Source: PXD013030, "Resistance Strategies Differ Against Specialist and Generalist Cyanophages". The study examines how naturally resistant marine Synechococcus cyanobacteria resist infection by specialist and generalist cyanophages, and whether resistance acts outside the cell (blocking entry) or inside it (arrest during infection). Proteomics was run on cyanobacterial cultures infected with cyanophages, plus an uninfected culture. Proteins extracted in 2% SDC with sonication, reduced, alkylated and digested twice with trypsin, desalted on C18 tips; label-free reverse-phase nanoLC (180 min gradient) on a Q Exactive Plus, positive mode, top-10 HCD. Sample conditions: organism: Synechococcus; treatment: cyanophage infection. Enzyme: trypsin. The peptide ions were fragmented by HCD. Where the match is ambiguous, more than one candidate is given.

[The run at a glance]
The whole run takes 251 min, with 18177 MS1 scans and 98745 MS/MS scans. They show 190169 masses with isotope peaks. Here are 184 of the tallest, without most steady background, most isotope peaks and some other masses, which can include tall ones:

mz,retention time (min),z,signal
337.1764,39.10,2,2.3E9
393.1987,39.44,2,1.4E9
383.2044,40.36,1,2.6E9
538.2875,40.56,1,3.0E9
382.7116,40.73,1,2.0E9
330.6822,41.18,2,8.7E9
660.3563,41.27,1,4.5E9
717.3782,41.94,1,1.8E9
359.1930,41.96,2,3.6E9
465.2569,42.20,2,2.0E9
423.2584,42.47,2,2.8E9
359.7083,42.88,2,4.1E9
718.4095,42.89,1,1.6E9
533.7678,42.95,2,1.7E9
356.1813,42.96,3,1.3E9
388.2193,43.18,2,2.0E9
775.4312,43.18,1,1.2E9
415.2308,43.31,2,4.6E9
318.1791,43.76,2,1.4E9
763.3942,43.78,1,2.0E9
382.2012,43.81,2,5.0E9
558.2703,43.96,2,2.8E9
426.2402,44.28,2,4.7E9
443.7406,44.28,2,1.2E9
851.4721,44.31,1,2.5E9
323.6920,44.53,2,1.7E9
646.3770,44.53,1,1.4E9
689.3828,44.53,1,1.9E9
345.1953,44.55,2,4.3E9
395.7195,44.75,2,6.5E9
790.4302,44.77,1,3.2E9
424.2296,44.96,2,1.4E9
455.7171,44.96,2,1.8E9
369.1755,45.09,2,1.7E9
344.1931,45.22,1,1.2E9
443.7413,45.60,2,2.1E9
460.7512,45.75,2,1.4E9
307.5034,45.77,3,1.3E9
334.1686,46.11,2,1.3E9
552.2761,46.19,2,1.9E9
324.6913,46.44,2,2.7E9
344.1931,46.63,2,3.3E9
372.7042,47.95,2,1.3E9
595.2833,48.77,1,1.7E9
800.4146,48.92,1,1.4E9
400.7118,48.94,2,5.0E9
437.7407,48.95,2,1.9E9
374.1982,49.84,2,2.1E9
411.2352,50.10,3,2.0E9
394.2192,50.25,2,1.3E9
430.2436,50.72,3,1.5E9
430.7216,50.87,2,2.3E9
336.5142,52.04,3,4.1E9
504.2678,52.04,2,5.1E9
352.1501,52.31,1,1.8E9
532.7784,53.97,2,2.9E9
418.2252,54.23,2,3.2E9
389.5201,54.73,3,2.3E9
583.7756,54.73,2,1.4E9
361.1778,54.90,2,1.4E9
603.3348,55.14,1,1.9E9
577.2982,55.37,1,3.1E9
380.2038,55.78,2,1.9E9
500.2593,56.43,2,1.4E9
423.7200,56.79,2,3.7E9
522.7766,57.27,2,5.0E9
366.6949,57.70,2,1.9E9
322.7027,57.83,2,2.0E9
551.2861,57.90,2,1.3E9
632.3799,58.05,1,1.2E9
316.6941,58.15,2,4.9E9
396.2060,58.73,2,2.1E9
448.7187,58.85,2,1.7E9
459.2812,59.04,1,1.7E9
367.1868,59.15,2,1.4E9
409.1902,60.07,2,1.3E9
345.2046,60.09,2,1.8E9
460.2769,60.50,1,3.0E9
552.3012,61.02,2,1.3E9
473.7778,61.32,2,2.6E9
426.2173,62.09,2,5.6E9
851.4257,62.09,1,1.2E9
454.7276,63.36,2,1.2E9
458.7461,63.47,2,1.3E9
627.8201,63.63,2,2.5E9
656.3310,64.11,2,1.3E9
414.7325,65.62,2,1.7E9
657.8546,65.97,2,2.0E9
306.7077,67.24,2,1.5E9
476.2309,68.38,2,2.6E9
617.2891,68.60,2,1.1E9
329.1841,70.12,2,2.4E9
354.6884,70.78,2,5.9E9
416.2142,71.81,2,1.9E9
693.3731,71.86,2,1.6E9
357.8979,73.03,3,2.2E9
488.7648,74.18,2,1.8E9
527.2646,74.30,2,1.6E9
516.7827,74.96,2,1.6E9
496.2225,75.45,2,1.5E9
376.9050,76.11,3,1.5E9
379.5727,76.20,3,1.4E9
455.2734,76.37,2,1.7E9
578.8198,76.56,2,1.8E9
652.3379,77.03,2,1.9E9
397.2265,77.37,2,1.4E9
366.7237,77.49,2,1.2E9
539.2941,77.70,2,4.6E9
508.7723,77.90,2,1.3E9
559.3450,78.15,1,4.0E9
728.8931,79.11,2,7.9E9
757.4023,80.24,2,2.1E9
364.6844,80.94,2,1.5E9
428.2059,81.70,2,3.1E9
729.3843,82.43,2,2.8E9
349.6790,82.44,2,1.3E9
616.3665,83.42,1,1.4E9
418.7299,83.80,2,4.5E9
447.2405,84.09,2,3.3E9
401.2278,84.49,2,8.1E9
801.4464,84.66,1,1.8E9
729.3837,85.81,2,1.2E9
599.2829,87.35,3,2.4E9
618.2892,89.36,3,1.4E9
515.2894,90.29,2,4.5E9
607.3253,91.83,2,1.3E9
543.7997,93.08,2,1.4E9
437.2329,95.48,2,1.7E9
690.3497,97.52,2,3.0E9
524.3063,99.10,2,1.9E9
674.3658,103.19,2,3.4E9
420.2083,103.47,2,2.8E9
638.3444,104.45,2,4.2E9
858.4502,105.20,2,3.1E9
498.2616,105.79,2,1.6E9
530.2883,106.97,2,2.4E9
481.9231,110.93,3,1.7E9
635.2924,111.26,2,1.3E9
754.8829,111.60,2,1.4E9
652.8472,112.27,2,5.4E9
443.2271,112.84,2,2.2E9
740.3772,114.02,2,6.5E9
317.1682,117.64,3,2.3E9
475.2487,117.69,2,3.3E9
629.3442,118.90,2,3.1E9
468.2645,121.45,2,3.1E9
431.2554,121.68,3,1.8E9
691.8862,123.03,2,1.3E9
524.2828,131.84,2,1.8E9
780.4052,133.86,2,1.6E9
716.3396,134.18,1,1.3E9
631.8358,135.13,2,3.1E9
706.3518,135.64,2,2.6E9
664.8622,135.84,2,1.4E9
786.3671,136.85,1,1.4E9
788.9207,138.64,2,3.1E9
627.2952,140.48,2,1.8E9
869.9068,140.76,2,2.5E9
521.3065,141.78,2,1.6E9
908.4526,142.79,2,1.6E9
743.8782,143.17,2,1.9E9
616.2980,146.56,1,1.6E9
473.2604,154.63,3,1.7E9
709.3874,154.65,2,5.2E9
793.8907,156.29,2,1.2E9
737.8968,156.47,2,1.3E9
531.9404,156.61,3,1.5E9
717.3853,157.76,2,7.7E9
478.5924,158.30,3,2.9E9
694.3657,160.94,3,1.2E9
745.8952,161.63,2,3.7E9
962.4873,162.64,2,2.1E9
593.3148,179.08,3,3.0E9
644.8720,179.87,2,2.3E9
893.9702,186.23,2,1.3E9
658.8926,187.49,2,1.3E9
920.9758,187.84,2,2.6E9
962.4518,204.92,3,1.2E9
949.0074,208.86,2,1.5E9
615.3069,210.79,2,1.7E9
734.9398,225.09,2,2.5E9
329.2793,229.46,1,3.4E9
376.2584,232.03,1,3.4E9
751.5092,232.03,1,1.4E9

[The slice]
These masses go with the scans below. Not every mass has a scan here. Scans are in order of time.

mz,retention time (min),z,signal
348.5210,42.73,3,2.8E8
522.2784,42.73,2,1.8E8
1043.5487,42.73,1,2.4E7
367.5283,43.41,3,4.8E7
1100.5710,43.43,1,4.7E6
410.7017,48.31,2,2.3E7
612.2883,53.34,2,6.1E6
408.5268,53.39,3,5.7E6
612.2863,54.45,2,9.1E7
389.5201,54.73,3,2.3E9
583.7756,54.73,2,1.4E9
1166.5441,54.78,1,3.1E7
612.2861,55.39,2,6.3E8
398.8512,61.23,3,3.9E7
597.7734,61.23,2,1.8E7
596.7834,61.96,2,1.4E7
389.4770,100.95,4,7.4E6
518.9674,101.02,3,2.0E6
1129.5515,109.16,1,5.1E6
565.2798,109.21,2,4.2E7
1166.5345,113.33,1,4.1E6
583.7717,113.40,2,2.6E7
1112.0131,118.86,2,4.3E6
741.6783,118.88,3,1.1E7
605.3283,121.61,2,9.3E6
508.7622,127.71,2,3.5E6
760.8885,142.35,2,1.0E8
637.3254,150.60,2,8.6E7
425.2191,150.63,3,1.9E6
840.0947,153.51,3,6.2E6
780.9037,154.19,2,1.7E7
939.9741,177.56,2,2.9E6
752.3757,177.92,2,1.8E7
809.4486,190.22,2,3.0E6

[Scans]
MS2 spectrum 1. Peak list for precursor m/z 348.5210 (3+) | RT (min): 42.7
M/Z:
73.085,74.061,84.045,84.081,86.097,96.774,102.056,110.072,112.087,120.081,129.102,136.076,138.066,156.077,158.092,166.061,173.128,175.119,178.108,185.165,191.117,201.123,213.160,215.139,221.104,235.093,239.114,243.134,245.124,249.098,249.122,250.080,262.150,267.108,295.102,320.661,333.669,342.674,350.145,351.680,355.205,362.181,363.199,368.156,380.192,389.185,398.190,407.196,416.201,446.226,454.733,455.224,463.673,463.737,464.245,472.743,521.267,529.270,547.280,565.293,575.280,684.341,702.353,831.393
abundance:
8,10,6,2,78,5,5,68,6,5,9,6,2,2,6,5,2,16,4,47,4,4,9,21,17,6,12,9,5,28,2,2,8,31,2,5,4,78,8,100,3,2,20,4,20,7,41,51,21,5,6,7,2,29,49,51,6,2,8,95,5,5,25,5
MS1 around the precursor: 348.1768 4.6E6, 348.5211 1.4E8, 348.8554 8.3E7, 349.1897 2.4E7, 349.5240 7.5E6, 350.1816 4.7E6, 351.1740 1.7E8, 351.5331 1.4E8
Peaks accounted for:
175.119 → y1 +R
262.150 → y2 +S
363.199 → y3 +T
464.245 → y4 +T
565.293 → y5 +T
702.353 → y6 +H
351.680 → y6^2
831.393 → y7 +E
416.201 → y7^2
472.743 → y8^2 +L
213.160 → b2 +VL
158.092 → y1-17
245.124 → y2-17
547.280 → y5-18
684.341 → y6-18
342.674 → y6-18^2
407.196 → y7-18^2
463.737 → y8-18^2
185.165 → a2
215.139 → internal LE-28
221.104 → internal HT-18
239.114 → internal HT
243.134 → internal LE
249.098 → internal EH-18
267.108 → internal EH
350.145 → internal EHT-18
362.181 → internal LEH-18
368.156 → internal EHT
380.192 → internal LEH
74.061 → imm T
84.045 → imm E-18
86.097 → imm L/I
102.056 → imm E
110.072 → imm H
112.087 → imm R-17
Best candidate: VLEHTTTSR (high)

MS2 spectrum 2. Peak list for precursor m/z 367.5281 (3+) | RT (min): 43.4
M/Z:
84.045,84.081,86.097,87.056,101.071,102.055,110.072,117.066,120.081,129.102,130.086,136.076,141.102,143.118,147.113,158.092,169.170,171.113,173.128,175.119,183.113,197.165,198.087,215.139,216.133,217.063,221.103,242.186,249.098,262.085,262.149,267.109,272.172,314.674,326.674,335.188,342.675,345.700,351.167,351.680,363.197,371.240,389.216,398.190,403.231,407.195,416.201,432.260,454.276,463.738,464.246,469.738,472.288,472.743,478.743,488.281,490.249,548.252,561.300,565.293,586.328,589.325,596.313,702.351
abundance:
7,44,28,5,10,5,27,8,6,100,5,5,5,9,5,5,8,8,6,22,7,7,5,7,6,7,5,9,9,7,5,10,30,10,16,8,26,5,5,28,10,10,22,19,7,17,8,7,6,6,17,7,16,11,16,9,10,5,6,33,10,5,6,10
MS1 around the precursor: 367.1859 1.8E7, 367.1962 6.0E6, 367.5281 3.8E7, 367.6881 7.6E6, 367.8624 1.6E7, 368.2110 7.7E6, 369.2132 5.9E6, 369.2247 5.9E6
Relative to scan 1, the neutral mass is about 57.02 Da heavier. Recurring here: that scan's y2, y3, y4, y5, y6, y6^2, y7^2 and y8^2.
Peaks accounted for:
175.119 → y1 +R
262.149 → y2 +S
363.197 → y3 +T
464.246 → y4 +T
565.293 → y5 +T
702.351 → y6 +H
351.680 → y6^2
416.201 → y7^2 +E
472.743 → y8^2 +L
158.092 → y1-17
342.675 → y6-18^2
407.195 → y7-18^2
129.102 → a1
242.186 → a2
249.098 → internal EH-18
267.109 → internal EH
84.045 → imm E-18
86.097 → imm L/I
102.055 → imm E
110.072 → imm H
Best candidate: [Carbamidomethyl]-VLEHTTTSR (fairly high)

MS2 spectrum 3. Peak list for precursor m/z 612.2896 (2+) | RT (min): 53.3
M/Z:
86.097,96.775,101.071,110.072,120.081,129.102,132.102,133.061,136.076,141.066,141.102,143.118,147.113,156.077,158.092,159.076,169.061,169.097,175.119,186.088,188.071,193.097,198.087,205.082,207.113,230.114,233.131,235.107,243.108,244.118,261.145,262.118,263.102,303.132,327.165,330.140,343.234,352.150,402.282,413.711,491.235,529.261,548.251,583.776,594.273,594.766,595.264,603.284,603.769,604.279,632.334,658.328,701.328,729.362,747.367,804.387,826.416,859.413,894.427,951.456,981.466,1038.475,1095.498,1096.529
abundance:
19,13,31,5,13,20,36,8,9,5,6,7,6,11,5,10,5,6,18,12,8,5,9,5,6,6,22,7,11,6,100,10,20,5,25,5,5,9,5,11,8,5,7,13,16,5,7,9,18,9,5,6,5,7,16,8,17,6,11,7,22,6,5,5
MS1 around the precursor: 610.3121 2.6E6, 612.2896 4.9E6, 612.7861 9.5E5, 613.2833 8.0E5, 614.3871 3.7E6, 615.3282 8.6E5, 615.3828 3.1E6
Peaks accounted for:
175.119 → y1 +R
402.282 → y3 +KV
632.334 → y5 +DD
747.367 → y6 +D
894.427 → y7 +F
981.466 → y8 +S
491.235 → y8^2
1095.498 → y9 +N
548.251 → y9^2
243.108 → b2 +[Carbamidomethyl]-AN
330.140 → b3 +S
158.092 → y1-17
729.362 → y6-18
101.071 → a1
603.284 → precursor-18^2
603.769 → precursor-17^2
120.081 → imm F
Best candidate: [Carbamidomethyl]-ANSFDDDKVR (fairly high)

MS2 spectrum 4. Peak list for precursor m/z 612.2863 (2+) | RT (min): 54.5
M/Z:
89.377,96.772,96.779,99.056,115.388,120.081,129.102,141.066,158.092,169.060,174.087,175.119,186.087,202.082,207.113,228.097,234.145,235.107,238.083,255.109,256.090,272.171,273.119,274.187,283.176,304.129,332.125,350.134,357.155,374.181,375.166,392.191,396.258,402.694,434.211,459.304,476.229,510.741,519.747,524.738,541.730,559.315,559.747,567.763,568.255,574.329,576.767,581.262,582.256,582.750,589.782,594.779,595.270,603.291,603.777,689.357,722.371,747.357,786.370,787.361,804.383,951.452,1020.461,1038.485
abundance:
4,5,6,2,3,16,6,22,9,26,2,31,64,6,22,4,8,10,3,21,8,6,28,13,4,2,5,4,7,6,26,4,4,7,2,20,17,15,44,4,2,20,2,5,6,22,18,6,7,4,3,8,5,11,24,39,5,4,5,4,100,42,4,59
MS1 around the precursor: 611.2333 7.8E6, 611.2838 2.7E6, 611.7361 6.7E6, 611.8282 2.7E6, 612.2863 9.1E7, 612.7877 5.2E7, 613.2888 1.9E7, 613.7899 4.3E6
Peaks accounted for:
175.119 → y1 +R
274.187 → y2 +V
459.304 → y3 +K[Carbamidomethyl]
574.329 → y4 +D
689.357 → y5 +D
804.383 → y6 +D
402.694 → y6^2
951.452 → y7 +F
476.229 → y7^2
1038.485 → y8 +S
519.747 → y8^2
576.767 → y9^2 +N
186.087 → b2 +AN
273.119 → b3 +S
786.370 → y6-18
787.361 → y6-17
510.741 → y8-18^2
567.763 → y9-18^2
568.255 → y9-17^2
169.060 → b2-17
255.109 → b3-18
256.090 → b3-17
158.092 → a2
603.777 → precursor-17^2
174.087 → internal NS-28
202.082 → internal NS
207.113 → internal SF-28
235.107 → internal SF
332.125 → internal SFD-18
350.134 → internal SFD
120.081 → imm F
Best candidate: ANSFDDDK[Carbamidomethyl]VR (medium)

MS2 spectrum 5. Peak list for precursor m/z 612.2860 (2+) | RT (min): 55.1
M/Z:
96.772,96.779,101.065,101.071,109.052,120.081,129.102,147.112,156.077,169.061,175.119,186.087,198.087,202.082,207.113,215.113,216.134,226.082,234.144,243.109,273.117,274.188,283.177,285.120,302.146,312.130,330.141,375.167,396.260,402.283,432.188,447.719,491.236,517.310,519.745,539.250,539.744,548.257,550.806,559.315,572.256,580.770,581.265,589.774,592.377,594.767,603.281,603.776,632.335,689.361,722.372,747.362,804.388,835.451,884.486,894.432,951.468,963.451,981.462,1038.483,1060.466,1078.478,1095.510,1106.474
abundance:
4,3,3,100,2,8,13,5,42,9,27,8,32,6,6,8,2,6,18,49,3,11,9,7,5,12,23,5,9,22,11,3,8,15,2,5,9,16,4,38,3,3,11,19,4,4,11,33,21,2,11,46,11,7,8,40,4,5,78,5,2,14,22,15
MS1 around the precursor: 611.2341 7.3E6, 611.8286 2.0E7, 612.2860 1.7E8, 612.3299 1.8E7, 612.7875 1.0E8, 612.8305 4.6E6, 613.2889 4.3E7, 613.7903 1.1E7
Peaks accounted for: -
Best candidate: unknown

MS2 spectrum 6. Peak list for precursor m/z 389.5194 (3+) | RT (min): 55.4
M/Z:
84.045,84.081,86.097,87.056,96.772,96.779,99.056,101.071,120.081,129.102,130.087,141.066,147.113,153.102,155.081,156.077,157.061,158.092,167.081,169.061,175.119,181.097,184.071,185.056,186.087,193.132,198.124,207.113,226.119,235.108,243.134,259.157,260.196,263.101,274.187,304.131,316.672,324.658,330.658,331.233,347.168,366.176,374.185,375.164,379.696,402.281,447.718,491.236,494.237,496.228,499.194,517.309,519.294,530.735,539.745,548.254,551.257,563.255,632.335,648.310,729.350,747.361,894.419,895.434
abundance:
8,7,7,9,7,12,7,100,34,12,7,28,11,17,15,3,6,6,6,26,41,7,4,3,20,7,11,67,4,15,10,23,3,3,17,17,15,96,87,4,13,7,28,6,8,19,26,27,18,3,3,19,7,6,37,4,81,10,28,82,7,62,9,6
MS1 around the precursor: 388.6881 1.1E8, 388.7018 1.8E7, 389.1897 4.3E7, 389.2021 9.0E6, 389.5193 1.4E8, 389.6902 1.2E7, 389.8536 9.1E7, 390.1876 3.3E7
Against scan 3, the neutral mass is about 57.03 Da lighter. Shared peaks include that scan's y1, y3, y5, y6, y8^2 and y9^2.
Peaks accounted for:
175.119 → y1 +R
274.187 → y2 +V
402.281 → y3 +K
517.309 → y4 +D
259.157 → y4^2
632.335 → y5 +D
316.672 → y5^2
747.361 → y6 +D
374.185 → y6^2
447.718 → y7^2 +F
491.236 → y8^2 +S
548.254 → y9^2 +N
186.087 → b2 +AN
193.132 → y3-17^2
729.350 → y6-18
539.745 → y9-17^2
169.061 → b2-17
158.092 → a2
84.081 → imm K-17
87.056 → imm N
120.081 → imm F
Best candidate: ANSFDDDKVR (high)

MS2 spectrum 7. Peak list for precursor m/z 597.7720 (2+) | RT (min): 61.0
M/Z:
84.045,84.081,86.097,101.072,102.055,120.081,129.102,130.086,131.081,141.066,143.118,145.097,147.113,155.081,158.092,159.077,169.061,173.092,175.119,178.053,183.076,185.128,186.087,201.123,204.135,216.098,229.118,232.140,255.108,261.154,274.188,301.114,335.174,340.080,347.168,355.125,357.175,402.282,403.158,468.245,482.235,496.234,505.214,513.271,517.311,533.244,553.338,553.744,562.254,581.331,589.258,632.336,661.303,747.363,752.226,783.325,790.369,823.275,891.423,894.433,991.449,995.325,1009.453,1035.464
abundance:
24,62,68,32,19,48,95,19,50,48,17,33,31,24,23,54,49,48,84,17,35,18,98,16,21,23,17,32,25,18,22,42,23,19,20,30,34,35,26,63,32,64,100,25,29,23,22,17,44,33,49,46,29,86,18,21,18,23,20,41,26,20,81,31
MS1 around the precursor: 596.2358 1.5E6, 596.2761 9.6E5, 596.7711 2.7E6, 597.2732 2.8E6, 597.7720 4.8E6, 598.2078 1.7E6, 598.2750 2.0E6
Compared with scan 6, this peptide measures about 27.99 Da heavier. Shared peaks include scan 6's b2, y1, y2, y3, y4, y5 and y6. Moved by the same mass, divided by the ion's charge: that scan's y9^2 to 562.254.
Peaks accounted for:
175.119 → y1 +R
274.188 → y2 +V
402.282 → y3 +K
517.311 → y4 +D
632.336 → y5 +D
747.363 → y6 +D
894.433 → y7 +F
1009.453 → y8 +S[Formyl]
562.254 → y9^2 +N
186.087 → b2 +AN
301.114 → b3 +S[Formyl]
991.449 → y8-18
553.744 → y9-17^2
169.061 → b2-17
158.092 → a2
589.258 → precursor-17^2
84.081 → imm K-17
120.081 → imm F
Best candidate: ANS[Formyl]FDDDKVR (fairly high)

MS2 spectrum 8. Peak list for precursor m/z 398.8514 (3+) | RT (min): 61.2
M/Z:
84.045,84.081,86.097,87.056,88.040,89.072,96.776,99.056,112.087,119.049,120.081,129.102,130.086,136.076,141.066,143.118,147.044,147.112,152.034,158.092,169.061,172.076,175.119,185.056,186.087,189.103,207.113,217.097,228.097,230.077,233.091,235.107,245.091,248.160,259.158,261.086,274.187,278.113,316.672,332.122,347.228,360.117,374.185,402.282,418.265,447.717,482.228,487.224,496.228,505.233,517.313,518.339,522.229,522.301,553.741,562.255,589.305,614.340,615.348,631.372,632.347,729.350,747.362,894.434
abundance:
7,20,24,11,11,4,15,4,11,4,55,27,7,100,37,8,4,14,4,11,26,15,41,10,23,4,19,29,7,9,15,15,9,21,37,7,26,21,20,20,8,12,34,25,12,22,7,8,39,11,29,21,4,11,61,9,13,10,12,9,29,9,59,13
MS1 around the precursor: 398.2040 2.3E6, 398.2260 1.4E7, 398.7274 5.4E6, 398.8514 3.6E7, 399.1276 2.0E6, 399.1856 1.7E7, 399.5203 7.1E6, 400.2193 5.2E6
The same neutral mass as scan 7, at another charge and at about the same time. The peaks in common include that scan's b2, y1, y2, y3, y4, y6, y7 and y9^2.
Peaks accounted for:
175.119 → y1 +R
274.187 → y2 +V
402.282 → y3 +K
517.313 → y4 +D
259.158 → y4^2
316.672 → y5^2 +D
747.362 → y6 +D
374.185 → y6^2
894.434 → y7 +F
447.717 → y7^2
505.233 → y8^2 +S[Formyl]
562.255 → y9^2 +N
186.087 → b2 +AN
729.350 → y6-18
496.228 → y8-18^2
553.741 → y9-17^2
169.061 → b2-17
158.092 → a2
230.077 → internal NS[Formyl]
84.081 → imm K-17
87.056 → imm N
88.040 → imm D
112.087 → imm R-17
120.081 → imm F
Best candidate: ANS[Formyl]FDDDKVR (fairly high)

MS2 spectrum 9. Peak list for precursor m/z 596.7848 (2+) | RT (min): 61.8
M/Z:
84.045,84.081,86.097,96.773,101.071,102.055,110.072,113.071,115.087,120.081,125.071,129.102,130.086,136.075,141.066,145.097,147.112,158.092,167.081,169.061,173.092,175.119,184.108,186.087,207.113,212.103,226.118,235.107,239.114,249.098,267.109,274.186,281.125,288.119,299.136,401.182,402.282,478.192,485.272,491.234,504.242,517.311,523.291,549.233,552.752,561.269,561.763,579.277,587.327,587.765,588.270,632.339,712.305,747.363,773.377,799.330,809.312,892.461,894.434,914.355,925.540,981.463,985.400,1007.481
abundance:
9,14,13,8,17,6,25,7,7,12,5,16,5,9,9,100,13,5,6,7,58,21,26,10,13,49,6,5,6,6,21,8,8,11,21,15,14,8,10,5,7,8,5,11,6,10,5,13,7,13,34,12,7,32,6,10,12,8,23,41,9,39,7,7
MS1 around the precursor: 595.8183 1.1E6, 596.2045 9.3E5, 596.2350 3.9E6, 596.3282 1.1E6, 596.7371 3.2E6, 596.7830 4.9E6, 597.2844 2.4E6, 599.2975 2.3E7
Against scan 6, this peptide measures about 26.02 Da heavier. Shared peaks include scan 6's y1, y2, y3, y4, y5, y6 and y8^2. Shifted by that mass: that scan's b2 to 212.103.
Peaks accounted for:
175.119 → y1 +R
274.186 → y2 +V
402.282 → y3 +K
517.311 → y4 +D
632.339 → y5 +D
747.363 → y6 +D
894.434 → y7 +F
981.463 → y8 +S
491.234 → y8^2
212.103 → b2 +[Delta:H(2)C(2)]-AN
299.136 → b3 +S
158.092 → y1-17
281.125 → b3-18
184.108 → a2
588.270 → precursor-17^2
84.081 → imm K-17
120.081 → imm F
Best candidate: [Delta:H(2)C(2)]-ANSFDDDKVR (medium)

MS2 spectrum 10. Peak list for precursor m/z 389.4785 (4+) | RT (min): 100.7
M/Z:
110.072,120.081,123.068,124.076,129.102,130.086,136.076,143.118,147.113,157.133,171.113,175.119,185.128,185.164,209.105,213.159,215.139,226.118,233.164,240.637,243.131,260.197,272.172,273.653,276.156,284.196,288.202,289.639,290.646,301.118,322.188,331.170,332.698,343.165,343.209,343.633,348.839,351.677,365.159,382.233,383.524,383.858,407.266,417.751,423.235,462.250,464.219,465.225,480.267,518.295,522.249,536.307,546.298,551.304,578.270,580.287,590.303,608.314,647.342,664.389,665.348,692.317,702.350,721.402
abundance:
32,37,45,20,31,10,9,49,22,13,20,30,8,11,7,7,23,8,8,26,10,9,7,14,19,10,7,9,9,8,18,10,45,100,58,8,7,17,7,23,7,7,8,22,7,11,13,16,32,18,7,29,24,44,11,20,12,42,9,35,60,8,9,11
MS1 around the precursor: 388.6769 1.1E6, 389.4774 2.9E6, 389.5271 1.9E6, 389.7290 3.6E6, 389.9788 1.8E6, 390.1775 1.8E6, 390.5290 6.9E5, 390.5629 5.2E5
Peaks accounted for:
175.119 → y1 +R
343.209 → y3 +PA
480.267 → y4 +H
240.637 → y4^2
664.389 → y6 +LA
332.698 → y6^2
382.233 → y7^2 +V
417.751 → y8^2 +A
185.128 → b2 +AI
322.188 → b3 +H
423.235 → b4 +T
608.314 → b7 +AGG
721.402 → b8 +L
590.303 → b7-18
157.133 → a2
284.196 → internal LAV
110.072 → imm H
Best candidate: AIHTAGGLAVLAHPAR (high)

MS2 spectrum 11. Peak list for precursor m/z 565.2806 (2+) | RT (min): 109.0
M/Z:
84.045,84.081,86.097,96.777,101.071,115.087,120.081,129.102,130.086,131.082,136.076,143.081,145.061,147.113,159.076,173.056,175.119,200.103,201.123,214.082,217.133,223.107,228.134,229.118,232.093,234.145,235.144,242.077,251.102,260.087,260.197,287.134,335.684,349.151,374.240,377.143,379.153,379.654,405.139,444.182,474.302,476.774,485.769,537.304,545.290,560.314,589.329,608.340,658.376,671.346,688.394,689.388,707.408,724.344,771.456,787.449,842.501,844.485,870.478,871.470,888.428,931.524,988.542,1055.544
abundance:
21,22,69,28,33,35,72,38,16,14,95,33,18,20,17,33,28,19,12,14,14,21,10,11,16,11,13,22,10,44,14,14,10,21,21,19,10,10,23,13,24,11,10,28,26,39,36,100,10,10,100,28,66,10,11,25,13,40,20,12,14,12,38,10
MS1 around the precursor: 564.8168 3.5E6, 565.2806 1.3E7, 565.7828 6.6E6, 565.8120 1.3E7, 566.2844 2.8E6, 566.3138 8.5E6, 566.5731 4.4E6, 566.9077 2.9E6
Peaks accounted for:
147.113 → y1 +K
260.197 → y2 +L
374.240 → y3 +N
537.304 → y4 +Y
608.340 → y5 +A
707.408 → y6 +V
870.478 → y7 +Y
173.056 → b2 +DG
260.087 → b3 +S
129.102 → y1-18
130.086 → y1-17
242.077 → b3-18
405.139 → b4-18
145.061 → a2
232.093 → a3
349.151 → internal AYN
84.081 → imm K-17
86.097 → imm L/I
136.076 → imm Y
Best candidate: DGSYVAYNLK (high)
Apparently also in the isolation window: AAGSGVVDLSVR, 2+, precursor 565.81. Ions: b2 143.081, y1 175.119, b3 200.103, b4 287.134, y4 474.302, y5 589.329, y6 688.394, y8 844.485, y9 931.524, y10 988.542

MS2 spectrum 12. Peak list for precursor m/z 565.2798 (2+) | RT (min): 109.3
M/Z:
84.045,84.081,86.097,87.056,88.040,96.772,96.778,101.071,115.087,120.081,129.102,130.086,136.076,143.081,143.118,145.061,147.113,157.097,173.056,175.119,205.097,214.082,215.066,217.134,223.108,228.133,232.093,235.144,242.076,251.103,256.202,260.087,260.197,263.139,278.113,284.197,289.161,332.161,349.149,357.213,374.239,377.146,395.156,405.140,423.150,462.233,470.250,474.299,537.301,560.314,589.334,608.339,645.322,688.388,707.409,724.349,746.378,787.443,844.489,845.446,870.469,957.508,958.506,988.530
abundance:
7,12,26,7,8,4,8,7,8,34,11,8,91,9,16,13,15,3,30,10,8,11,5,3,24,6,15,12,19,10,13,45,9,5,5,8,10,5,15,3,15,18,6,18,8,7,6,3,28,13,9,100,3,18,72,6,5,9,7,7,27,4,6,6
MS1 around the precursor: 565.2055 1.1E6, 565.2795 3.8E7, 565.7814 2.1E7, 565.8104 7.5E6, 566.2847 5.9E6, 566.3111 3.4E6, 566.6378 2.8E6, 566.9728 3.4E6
The same precursor as scan 11 and at about the same time. Shared peaks include scan 11's b3, y1, y2, y3, y4, y5, y6 and y7.
Peaks accounted for:
147.113 → y1 +K
260.197 → y2 +L
374.239 → y3 +N
537.301 → y4 +Y
608.339 → y5 +A
707.409 → y6 +V
870.469 → y7 +Y
957.508 → y8 +S
173.056 → b2 +DG
260.087 → b3 +S
423.150 → b4 +Y
129.102 → y1-18
130.086 → y1-17
357.213 → y3-17
470.250 → y8-18^2
242.076 → b3-18
405.140 → b4-18
88.040 → a1
145.061 → a2
232.093 → a3
395.156 → a4
223.108 → internal SY-28
228.133 → internal NL
235.144 → internal YV-28
251.103 → internal SY
263.139 → internal YV
278.113 → internal YN
349.149 → internal AYN
462.233 → internal AYNL
84.081 → imm K-17
86.097 → imm L/I
87.056 → imm N
136.076 → imm Y
Best candidate: DGSYVAYNLK (high)

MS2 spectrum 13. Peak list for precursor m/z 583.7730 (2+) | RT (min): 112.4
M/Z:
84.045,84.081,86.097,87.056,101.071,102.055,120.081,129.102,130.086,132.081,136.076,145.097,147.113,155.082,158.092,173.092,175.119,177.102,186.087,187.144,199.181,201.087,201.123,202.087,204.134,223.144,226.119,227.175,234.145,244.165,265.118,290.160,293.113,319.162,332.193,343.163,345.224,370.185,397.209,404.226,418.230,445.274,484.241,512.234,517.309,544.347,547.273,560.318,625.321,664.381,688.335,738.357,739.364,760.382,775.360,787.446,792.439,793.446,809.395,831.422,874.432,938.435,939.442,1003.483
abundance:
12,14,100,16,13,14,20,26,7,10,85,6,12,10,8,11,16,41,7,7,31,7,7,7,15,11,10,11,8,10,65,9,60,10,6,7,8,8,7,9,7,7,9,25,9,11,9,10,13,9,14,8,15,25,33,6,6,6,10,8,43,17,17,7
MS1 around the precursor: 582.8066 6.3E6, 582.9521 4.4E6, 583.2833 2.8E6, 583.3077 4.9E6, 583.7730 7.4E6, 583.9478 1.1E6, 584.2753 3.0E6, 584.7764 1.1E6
Peaks accounted for:
147.113 → y1 +K
234.145 → y2 +S
397.209 → y3 +Y
484.241 → y4 +S
688.335 → y6 +GF
775.360 → y7 +S
874.432 → y8 +V
1003.483 → y9 +E
293.113 → b2 +YE
129.102 → y1-18
130.086 → y1-17
265.118 → a2
84.045 → imm E-18
84.081 → imm K-17
102.055 → imm E
120.081 → imm F
136.076 → imm Y
Best candidate: YEVSGFSYSK (high)

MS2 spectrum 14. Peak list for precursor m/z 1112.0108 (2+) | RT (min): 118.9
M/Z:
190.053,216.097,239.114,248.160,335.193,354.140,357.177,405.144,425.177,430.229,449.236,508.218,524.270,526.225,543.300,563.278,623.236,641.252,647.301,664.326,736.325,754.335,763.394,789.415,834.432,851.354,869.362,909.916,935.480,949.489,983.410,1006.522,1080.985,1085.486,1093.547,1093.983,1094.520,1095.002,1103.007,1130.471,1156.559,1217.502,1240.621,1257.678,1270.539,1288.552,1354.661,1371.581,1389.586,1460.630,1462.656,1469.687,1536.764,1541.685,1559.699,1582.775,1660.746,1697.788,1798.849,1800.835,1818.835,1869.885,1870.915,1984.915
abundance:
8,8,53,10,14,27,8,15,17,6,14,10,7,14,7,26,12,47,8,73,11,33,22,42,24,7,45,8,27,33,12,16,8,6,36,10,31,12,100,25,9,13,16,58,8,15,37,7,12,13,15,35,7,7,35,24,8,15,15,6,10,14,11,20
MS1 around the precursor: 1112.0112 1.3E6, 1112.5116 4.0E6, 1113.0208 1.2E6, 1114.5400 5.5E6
Peaks accounted for:
248.160 → y2 +TK
335.193 → y3 +S
449.236 → y4 +N
563.278 → y5 +N
664.326 → y6 +T
763.394 → y7 +V
834.432 → y8 +A
935.480 → y9 +T
1006.522 → y10 +A
1093.547 → y11 +S
1240.621 → y12 +F
1354.661 → y13 +N
1469.687 → y14 +D
1582.775 → y15 +I
1697.788 → y16 +D
1798.849 → y17 +T
1869.885 → y18 +A
1984.915 → y19 +D
239.114 → b2 +HT
354.140 → b3 +D
425.177 → b4 +A
526.225 → b5 +T
641.252 → b6 +D
754.335 → b7 +I
869.362 → b8 +D
983.410 → b9 +N
1130.471 → b10 +F
1217.502 → b11 +S
1288.552 → b12 +A
1389.586 → b13 +T
1460.630 → b14 +A
1559.699 → b15 +V
1660.746 → b16 +T
647.301 → y6-17
508.218 → b5-18
623.236 → b6-18
736.325 → b7-18
851.354 → b8-18
1270.539 → b12-18
1371.581 → b13-18
1541.685 → b15-18
1103.007 → precursor-18^2
216.097 → internal TN
Best candidate: HTDATDIDNFSATAVTNNSTK (high)

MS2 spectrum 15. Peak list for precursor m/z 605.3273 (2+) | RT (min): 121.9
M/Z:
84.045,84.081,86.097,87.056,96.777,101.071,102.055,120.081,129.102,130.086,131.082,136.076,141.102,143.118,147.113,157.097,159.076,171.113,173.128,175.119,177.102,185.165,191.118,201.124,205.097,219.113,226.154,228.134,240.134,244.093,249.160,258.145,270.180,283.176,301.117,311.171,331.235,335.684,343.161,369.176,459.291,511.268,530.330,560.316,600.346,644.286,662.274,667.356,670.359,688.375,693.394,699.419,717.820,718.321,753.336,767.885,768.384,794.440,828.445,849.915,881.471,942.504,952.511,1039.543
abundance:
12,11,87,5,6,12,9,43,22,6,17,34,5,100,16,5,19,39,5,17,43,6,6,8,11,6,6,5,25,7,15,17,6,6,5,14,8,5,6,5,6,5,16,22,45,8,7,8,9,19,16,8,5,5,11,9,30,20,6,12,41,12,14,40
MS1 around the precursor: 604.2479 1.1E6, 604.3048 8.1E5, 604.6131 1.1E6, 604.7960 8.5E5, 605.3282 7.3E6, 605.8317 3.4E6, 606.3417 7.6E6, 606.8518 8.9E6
Peaks accounted for:
147.113 → y1 +K
331.235 → y3 +AL
459.291 → y4 +Q
530.330 → y5 +A
693.394 → y6 +Y
794.440 → y7 +T
881.471 → y8 +S
952.511 → y9 +A
1039.543 → y10 +S
171.113 → b2 +GI
258.145 → b3 +S
129.102 → y1-18
130.086 → y1-17
511.268 → y10-18^2
240.134 → b3-18
311.171 → b4-18
143.118 → a2
131.082 → internal SA-28
159.076 → internal SA
173.128 → internal IS-28
201.124 → internal IS
84.045 → imm Q-17
84.081 → imm K-17
86.097 → imm L/I
101.071 → imm Q
136.076 → imm Y
Best candidate: GISASTYAQALK (high)

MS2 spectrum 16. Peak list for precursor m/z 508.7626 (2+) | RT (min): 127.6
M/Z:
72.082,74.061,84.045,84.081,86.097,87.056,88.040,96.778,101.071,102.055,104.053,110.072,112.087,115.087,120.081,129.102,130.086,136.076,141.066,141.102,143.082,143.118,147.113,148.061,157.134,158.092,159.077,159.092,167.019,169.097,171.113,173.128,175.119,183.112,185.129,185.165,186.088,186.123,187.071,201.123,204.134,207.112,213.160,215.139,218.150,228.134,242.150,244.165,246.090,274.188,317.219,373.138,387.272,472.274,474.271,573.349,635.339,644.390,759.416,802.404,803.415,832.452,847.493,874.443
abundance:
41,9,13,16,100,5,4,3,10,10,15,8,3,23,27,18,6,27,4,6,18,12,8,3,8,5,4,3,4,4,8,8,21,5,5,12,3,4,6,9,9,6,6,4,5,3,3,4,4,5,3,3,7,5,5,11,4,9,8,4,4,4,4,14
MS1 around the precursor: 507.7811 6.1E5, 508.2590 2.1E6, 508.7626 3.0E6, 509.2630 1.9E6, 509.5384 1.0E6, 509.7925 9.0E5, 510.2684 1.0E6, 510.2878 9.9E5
Peaks accounted for:
175.119 → y1 +R
274.188 → y2 +V
387.272 → y3 +L
573.349 → y4 +W
644.390 → y5 +A
759.416 → y6 +D
874.443 → y7 +D
143.082 → b2 +AA
373.138 → b4 +DD
158.092 → y1-17
115.087 → a2
159.077 → internal AD-28
185.165 → internal LV-28
187.071 → internal AD
213.160 → internal LV
72.082 → imm V
86.097 → imm L/I
88.040 → imm D
112.087 → imm R-17
159.092 → imm W
Best candidate: AADDAWLVR (high)

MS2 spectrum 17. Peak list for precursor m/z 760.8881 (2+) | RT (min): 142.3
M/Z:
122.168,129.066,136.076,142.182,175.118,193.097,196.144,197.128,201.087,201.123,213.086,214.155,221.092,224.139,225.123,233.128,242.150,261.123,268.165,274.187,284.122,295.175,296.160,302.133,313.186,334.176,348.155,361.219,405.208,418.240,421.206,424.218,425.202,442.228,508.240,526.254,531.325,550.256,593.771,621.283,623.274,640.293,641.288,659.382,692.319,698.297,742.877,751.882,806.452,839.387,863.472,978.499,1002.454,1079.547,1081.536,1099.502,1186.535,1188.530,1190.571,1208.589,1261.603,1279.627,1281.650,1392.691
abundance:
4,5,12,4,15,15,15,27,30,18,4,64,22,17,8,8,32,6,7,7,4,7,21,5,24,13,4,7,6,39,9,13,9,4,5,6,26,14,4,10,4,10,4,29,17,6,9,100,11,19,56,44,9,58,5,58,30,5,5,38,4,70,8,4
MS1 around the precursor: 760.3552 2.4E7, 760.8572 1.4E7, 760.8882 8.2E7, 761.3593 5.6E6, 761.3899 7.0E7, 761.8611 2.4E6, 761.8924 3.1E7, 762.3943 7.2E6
Peaks accounted for:
175.118 → y1 +R
274.187 → y2 +V
361.219 → y3 +S
418.240 → y4 +G
531.325 → y5 +L
659.382 → y6 +Q
806.452 → y7 +F
863.472 → y8 +G
978.499 → y9 +D
1079.547 → y10 +T
1208.589 → y11 +E
1279.627 → y12 +A
242.150 → b2 +QL
313.186 → b3 +A
442.228 → b4 +E
1190.571 → y11-18
224.139 → b2-18
225.123 → b2-17
295.175 → b3-18
296.160 → b3-17
424.218 → b4-18
425.202 → b4-17
526.254 → b5-17
640.293 → b6-18
698.297 → b7-17
214.155 → a2
751.882 → precursor-18^2
201.087 → internal AE
284.122 → internal AET-18
302.133 → internal AET
Best candidate: QLAETDGFQLGSVR (high)
Apparently also in the isolation window: GYISPYFATDTER, 2+, precursor 760.36. Ions: b2 221.092, b3 334.176, y3 405.208, b4 421.206, y5 621.283, y6 692.319, y7 839.387, y8 1002.454, y9 1099.502, y10 1186.535

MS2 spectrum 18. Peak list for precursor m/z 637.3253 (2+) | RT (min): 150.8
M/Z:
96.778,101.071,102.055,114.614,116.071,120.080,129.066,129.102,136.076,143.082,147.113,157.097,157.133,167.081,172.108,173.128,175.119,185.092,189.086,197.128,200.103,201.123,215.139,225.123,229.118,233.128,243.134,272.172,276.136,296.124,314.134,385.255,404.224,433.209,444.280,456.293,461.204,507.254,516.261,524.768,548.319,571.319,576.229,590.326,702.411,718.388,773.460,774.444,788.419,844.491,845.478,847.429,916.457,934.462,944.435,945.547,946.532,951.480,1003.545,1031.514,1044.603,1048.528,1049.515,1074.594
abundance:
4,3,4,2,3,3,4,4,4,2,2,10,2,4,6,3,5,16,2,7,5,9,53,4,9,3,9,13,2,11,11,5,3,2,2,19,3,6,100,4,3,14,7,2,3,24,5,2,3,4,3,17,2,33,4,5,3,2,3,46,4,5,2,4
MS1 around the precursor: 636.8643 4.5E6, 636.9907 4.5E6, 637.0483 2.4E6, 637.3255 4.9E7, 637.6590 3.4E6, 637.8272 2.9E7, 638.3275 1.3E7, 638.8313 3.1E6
Peaks accounted for:
175.119 → y1 +R
272.172 → y2 +P
385.255 → y3 +L
456.293 → y4 +A
571.319 → y5 +D
718.388 → y6 +F
847.429 → y7 +E
934.462 → y8 +S
1031.514 → y9 +P
516.261 → y9^2
243.134 → b2 +EI
916.457 → y8-18
507.254 → y9-18^2
225.123 → b2-18
102.055 → a1
215.139 → a2
157.097 → internal PS-28
167.081 → internal PS-18
185.092 → internal PS
296.124 → internal PSE-18
314.134 → internal PSE
461.204 → internal PSEF
576.229 → internal PSEFD
120.080 → imm F
Best candidate: EIPSEFDALPR (high)

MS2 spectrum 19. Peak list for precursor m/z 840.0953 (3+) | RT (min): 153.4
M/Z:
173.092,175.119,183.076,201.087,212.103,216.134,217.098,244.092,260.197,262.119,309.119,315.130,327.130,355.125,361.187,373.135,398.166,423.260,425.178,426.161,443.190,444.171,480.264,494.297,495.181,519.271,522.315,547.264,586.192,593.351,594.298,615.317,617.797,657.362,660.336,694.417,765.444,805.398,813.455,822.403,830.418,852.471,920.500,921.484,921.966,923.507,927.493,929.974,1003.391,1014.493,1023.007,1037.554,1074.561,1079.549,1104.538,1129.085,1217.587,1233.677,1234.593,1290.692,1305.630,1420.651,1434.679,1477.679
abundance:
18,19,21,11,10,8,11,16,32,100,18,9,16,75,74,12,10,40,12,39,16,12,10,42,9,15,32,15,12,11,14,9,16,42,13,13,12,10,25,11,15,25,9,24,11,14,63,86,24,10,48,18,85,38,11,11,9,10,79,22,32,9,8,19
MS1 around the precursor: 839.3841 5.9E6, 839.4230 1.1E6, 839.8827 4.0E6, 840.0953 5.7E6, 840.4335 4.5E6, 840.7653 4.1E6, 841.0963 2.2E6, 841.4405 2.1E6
Peaks accounted for:
175.119 → y1 +R
522.315 → y4 +PIH
593.351 → y5 +A
765.444 → y7 +AT
852.471 → y8 +S
923.507 → y9 +A
1037.554 → y10 +N
1233.677 → y12 +PV
1290.692 → y13 +G
929.974 → y18^2
1023.007 → y20^2 +GE
1079.549 → y21^2 +L
1129.085 → y22^2 +V
262.119 → b2 +FN
361.187 → b3 +V
660.336 → b6 +LGE
1014.493 → y20-17^2
315.130 → internal EQG
355.125 → internal DEQ-18
373.135 → internal DEQ
Best candidate: FNVLGEPVDEQGPVNASATAPIHR (high)

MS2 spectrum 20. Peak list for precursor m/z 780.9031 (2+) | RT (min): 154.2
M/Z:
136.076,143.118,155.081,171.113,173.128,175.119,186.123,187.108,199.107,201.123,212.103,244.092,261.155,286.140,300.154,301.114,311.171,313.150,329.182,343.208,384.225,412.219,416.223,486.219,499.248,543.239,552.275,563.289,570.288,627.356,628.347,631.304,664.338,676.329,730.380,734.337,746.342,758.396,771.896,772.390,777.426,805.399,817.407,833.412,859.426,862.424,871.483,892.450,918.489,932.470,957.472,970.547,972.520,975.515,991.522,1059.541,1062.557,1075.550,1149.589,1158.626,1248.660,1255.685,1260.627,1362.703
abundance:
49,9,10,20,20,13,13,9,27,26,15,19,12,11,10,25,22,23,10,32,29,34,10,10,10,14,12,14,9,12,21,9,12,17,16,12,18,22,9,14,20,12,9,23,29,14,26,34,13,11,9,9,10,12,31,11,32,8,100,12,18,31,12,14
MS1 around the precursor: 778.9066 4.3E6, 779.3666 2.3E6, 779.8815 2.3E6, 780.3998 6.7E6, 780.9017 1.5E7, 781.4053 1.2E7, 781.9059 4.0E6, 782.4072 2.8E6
Peaks accounted for:
175.119 → y1 +R
416.223 → y4 +GPS
563.289 → y5 +F
664.338 → y6 +T
777.426 → y7 +L
892.450 → y8 +D
991.522 → y9 +V
1062.557 → y10 +A
1149.589 → y11 +S
1248.660 → y12 +V
1362.703 → y13 +N
730.380 → y14^2 +P
199.107 → b2 +TP
313.150 → b3 +N
412.219 → b4 +V
499.248 → b5 +S
570.288 → b6 +A
552.275 → b6-18
171.113 → a2
384.225 → a4
771.896 → precursor-18^2
772.390 → precursor-17^2
155.081 → internal GP
187.108 → internal VS
212.103 → internal PN
286.140 → internal AVD
311.171 → internal PNV
Best candidate: TPNVSAVDLTFGPSR (high)

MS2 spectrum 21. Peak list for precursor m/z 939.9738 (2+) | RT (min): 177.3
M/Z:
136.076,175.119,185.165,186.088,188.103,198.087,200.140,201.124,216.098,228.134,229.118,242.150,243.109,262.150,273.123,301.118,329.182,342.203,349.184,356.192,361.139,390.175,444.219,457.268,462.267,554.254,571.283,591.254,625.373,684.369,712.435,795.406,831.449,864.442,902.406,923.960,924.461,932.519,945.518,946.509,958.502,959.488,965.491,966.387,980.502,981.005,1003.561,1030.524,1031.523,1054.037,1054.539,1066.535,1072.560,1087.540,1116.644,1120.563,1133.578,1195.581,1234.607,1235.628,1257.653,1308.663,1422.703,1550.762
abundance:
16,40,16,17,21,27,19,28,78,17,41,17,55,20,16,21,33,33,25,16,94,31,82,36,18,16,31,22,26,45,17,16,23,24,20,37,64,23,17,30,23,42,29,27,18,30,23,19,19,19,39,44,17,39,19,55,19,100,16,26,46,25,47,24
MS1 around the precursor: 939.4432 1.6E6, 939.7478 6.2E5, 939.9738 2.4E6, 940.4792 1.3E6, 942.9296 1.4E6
Peaks accounted for:
175.119 → y1 +R
262.150 → y2 +S
349.184 → y3 +S
462.267 → y4 +L
864.442 → y8
965.491 → y9 +T
1066.535 → y10 +T
1195.581 → y11 +E
1308.663 → y12 +I
1422.703 → y13 +N
1550.762 → y14 +Q
216.098 → b2 +[Carbamidomethyl]-SA
329.182 → b3 +I
571.283 → b5 +QN
684.369 → b6 +I
198.087 → b2-18
554.254 → b5-17
795.406 → b7-18
188.103 → a2
342.203 → internal EVL
356.192 → internal IQN
Best candidate: [Carbamidomethyl]-SAIQNIETTSSEVLSSR (low)

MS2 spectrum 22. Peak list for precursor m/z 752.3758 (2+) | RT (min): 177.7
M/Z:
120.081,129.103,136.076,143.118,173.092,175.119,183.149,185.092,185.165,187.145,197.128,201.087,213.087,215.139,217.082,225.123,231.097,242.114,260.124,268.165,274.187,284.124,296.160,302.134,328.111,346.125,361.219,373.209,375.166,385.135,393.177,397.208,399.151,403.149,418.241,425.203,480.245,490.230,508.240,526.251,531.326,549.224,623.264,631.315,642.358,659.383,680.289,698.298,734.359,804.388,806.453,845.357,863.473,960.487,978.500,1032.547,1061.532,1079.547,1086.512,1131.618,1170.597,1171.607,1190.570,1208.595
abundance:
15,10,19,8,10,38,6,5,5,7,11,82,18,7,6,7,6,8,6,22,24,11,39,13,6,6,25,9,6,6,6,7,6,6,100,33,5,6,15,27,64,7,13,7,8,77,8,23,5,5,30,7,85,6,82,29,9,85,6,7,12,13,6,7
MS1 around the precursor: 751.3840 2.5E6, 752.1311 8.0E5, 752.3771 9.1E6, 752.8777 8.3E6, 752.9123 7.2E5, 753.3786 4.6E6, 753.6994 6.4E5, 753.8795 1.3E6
Compared with scan 17, the neutral mass is about 17.02 Da lighter. Recurring here: that scan's y4, y5, y6, y7, y8, y9, y10 and y11. Shifted by that mass: scan 17's b2 to 225.123, b3 to 296.160, b4 to 425.203.
Peaks accounted for:
175.119 → y1 +R
274.187 → y2 +V
361.219 → y3 +S
418.241 → y4 +G
531.326 → y5 +L
659.383 → y6 +Q
806.453 → y7 +F
863.473 → y8 +G
978.500 → y9 +D
1079.547 → y10 +T
1208.595 → y11 +E
225.123 → b2 +[Gln->pyro-Glu]-QL
296.160 → b3 +A
425.203 → b4 +E
526.251 → b5 +T
698.298 → b7 +DG
1086.512 → b10 +FQL
642.358 → y6-17
960.487 → y9-18
1061.532 → y10-18
1190.570 → y11-18
631.315 → y12-18^2
508.240 → b5-18
623.264 → b6-18
680.289 → b7-18
197.128 → a2
268.165 → a3
397.208 → a4
173.092 → internal AE-28
201.087 → internal AE
213.087 → internal ET-18
217.082 → internal TD
231.097 → internal ET
284.124 → internal AET-18
302.134 → internal AET
328.111 → internal ETD-18
346.125 → internal ETD
403.149 → internal ETDG
120.081 → imm F
Best candidate: [Gln->pyro-Glu]-QLAETDGFQLGSVR (high)

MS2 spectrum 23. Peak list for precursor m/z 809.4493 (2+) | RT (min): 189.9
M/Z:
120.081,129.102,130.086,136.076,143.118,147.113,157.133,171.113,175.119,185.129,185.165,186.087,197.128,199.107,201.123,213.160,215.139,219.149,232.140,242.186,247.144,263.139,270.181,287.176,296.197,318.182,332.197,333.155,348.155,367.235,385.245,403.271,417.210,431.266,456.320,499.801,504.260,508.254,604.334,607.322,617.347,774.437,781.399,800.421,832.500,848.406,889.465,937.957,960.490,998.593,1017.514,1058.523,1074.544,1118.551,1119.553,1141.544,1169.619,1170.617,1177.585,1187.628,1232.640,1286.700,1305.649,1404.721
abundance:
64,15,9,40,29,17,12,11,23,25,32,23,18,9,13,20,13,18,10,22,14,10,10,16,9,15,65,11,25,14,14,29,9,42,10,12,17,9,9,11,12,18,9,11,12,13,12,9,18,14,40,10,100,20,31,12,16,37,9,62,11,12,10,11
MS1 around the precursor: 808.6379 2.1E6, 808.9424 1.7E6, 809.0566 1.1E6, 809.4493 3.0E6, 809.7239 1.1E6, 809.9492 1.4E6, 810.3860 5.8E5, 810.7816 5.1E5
Peaks accounted for:
147.113 → y1 +K
604.334 → y5
774.437 → y7 +GL
889.465 → y8 +D
1017.514 → y10 +GA
1074.544 → y11 +G
1187.628 → y12 +I
1286.700 → y13 +V
185.129 → b2 +LA
332.197 → b3 +F
431.266 → b4 +V
129.102 → y1-18
130.086 → y1-17
242.186 → y2-18
1169.619 → y12-18
157.133 → a2
403.271 → a4
143.118 → internal IG-28
171.113 → internal IG
185.165 → internal VI-28
186.087 → internal GGA
197.128 → internal LT-18
213.160 → internal VI
215.139 → internal LT
219.149 → internal FV-28
247.144 → internal FV
270.181 → internal VIG
318.182 → internal AFV
120.081 → imm F
Best candidate: LAFVIGGADGLTNELK (high)

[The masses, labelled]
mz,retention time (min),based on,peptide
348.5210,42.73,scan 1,VLEHTTTSR
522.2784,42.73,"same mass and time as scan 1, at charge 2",VLEHTTTSR
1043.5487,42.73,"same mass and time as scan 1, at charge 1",VLEHTTTSR
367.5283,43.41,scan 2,[Carbamidomethyl]-VLEHTTTSR
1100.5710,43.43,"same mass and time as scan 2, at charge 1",[Carbamidomethyl]-VLEHTTTSR
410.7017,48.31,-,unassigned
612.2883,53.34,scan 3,[Carbamidomethyl]-ANSFDDDKVR
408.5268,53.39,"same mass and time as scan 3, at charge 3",[Carbamidomethyl]-ANSFDDDKVR
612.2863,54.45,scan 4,ANSFDDDK[Carbamidomethyl]VR (uncertain)
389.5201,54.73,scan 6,ANSFDDDKVR
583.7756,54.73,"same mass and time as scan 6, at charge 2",ANSFDDDKVR
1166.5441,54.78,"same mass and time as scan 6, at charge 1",ANSFDDDKVR
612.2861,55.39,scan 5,unassigned
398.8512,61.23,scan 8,ANS[Formyl]FDDDKVR
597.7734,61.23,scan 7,ANS[Formyl]FDDDKVR
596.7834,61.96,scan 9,[Delta:H(2)C(2)]-ANSFDDDKVR (uncertain)
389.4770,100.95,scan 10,AIHTAGGLAVLAHPAR
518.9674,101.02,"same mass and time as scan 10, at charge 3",AIHTAGGLAVLAHPAR
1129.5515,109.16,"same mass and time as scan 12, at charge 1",DGSYVAYNLK
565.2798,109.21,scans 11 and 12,DGSYVAYNLK
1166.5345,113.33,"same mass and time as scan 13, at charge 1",YEVSGFSYSK
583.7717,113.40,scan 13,YEVSGFSYSK
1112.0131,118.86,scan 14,HTDATDIDNFSATAVTNNSTK
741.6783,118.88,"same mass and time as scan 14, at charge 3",HTDATDIDNFSATAVTNNSTK
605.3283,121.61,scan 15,GISASTYAQALK
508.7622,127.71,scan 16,AADDAWLVR
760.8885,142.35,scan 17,QLAETDGFQLGSVR
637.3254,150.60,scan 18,EIPSEFDALPR
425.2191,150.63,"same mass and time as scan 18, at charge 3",EIPSEFDALPR
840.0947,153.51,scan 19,FNVLGEPVDEQGPVNASATAPIHR
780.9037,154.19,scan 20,TPNVSAVDLTFGPSR
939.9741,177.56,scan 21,[Carbamidomethyl]-SAIQNIETTSSEVLSSR (uncertain)
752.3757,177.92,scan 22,[Gln->pyro-Glu]-QLAETDGFQLGSVR
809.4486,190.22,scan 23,LAFVIGGADGLTNELK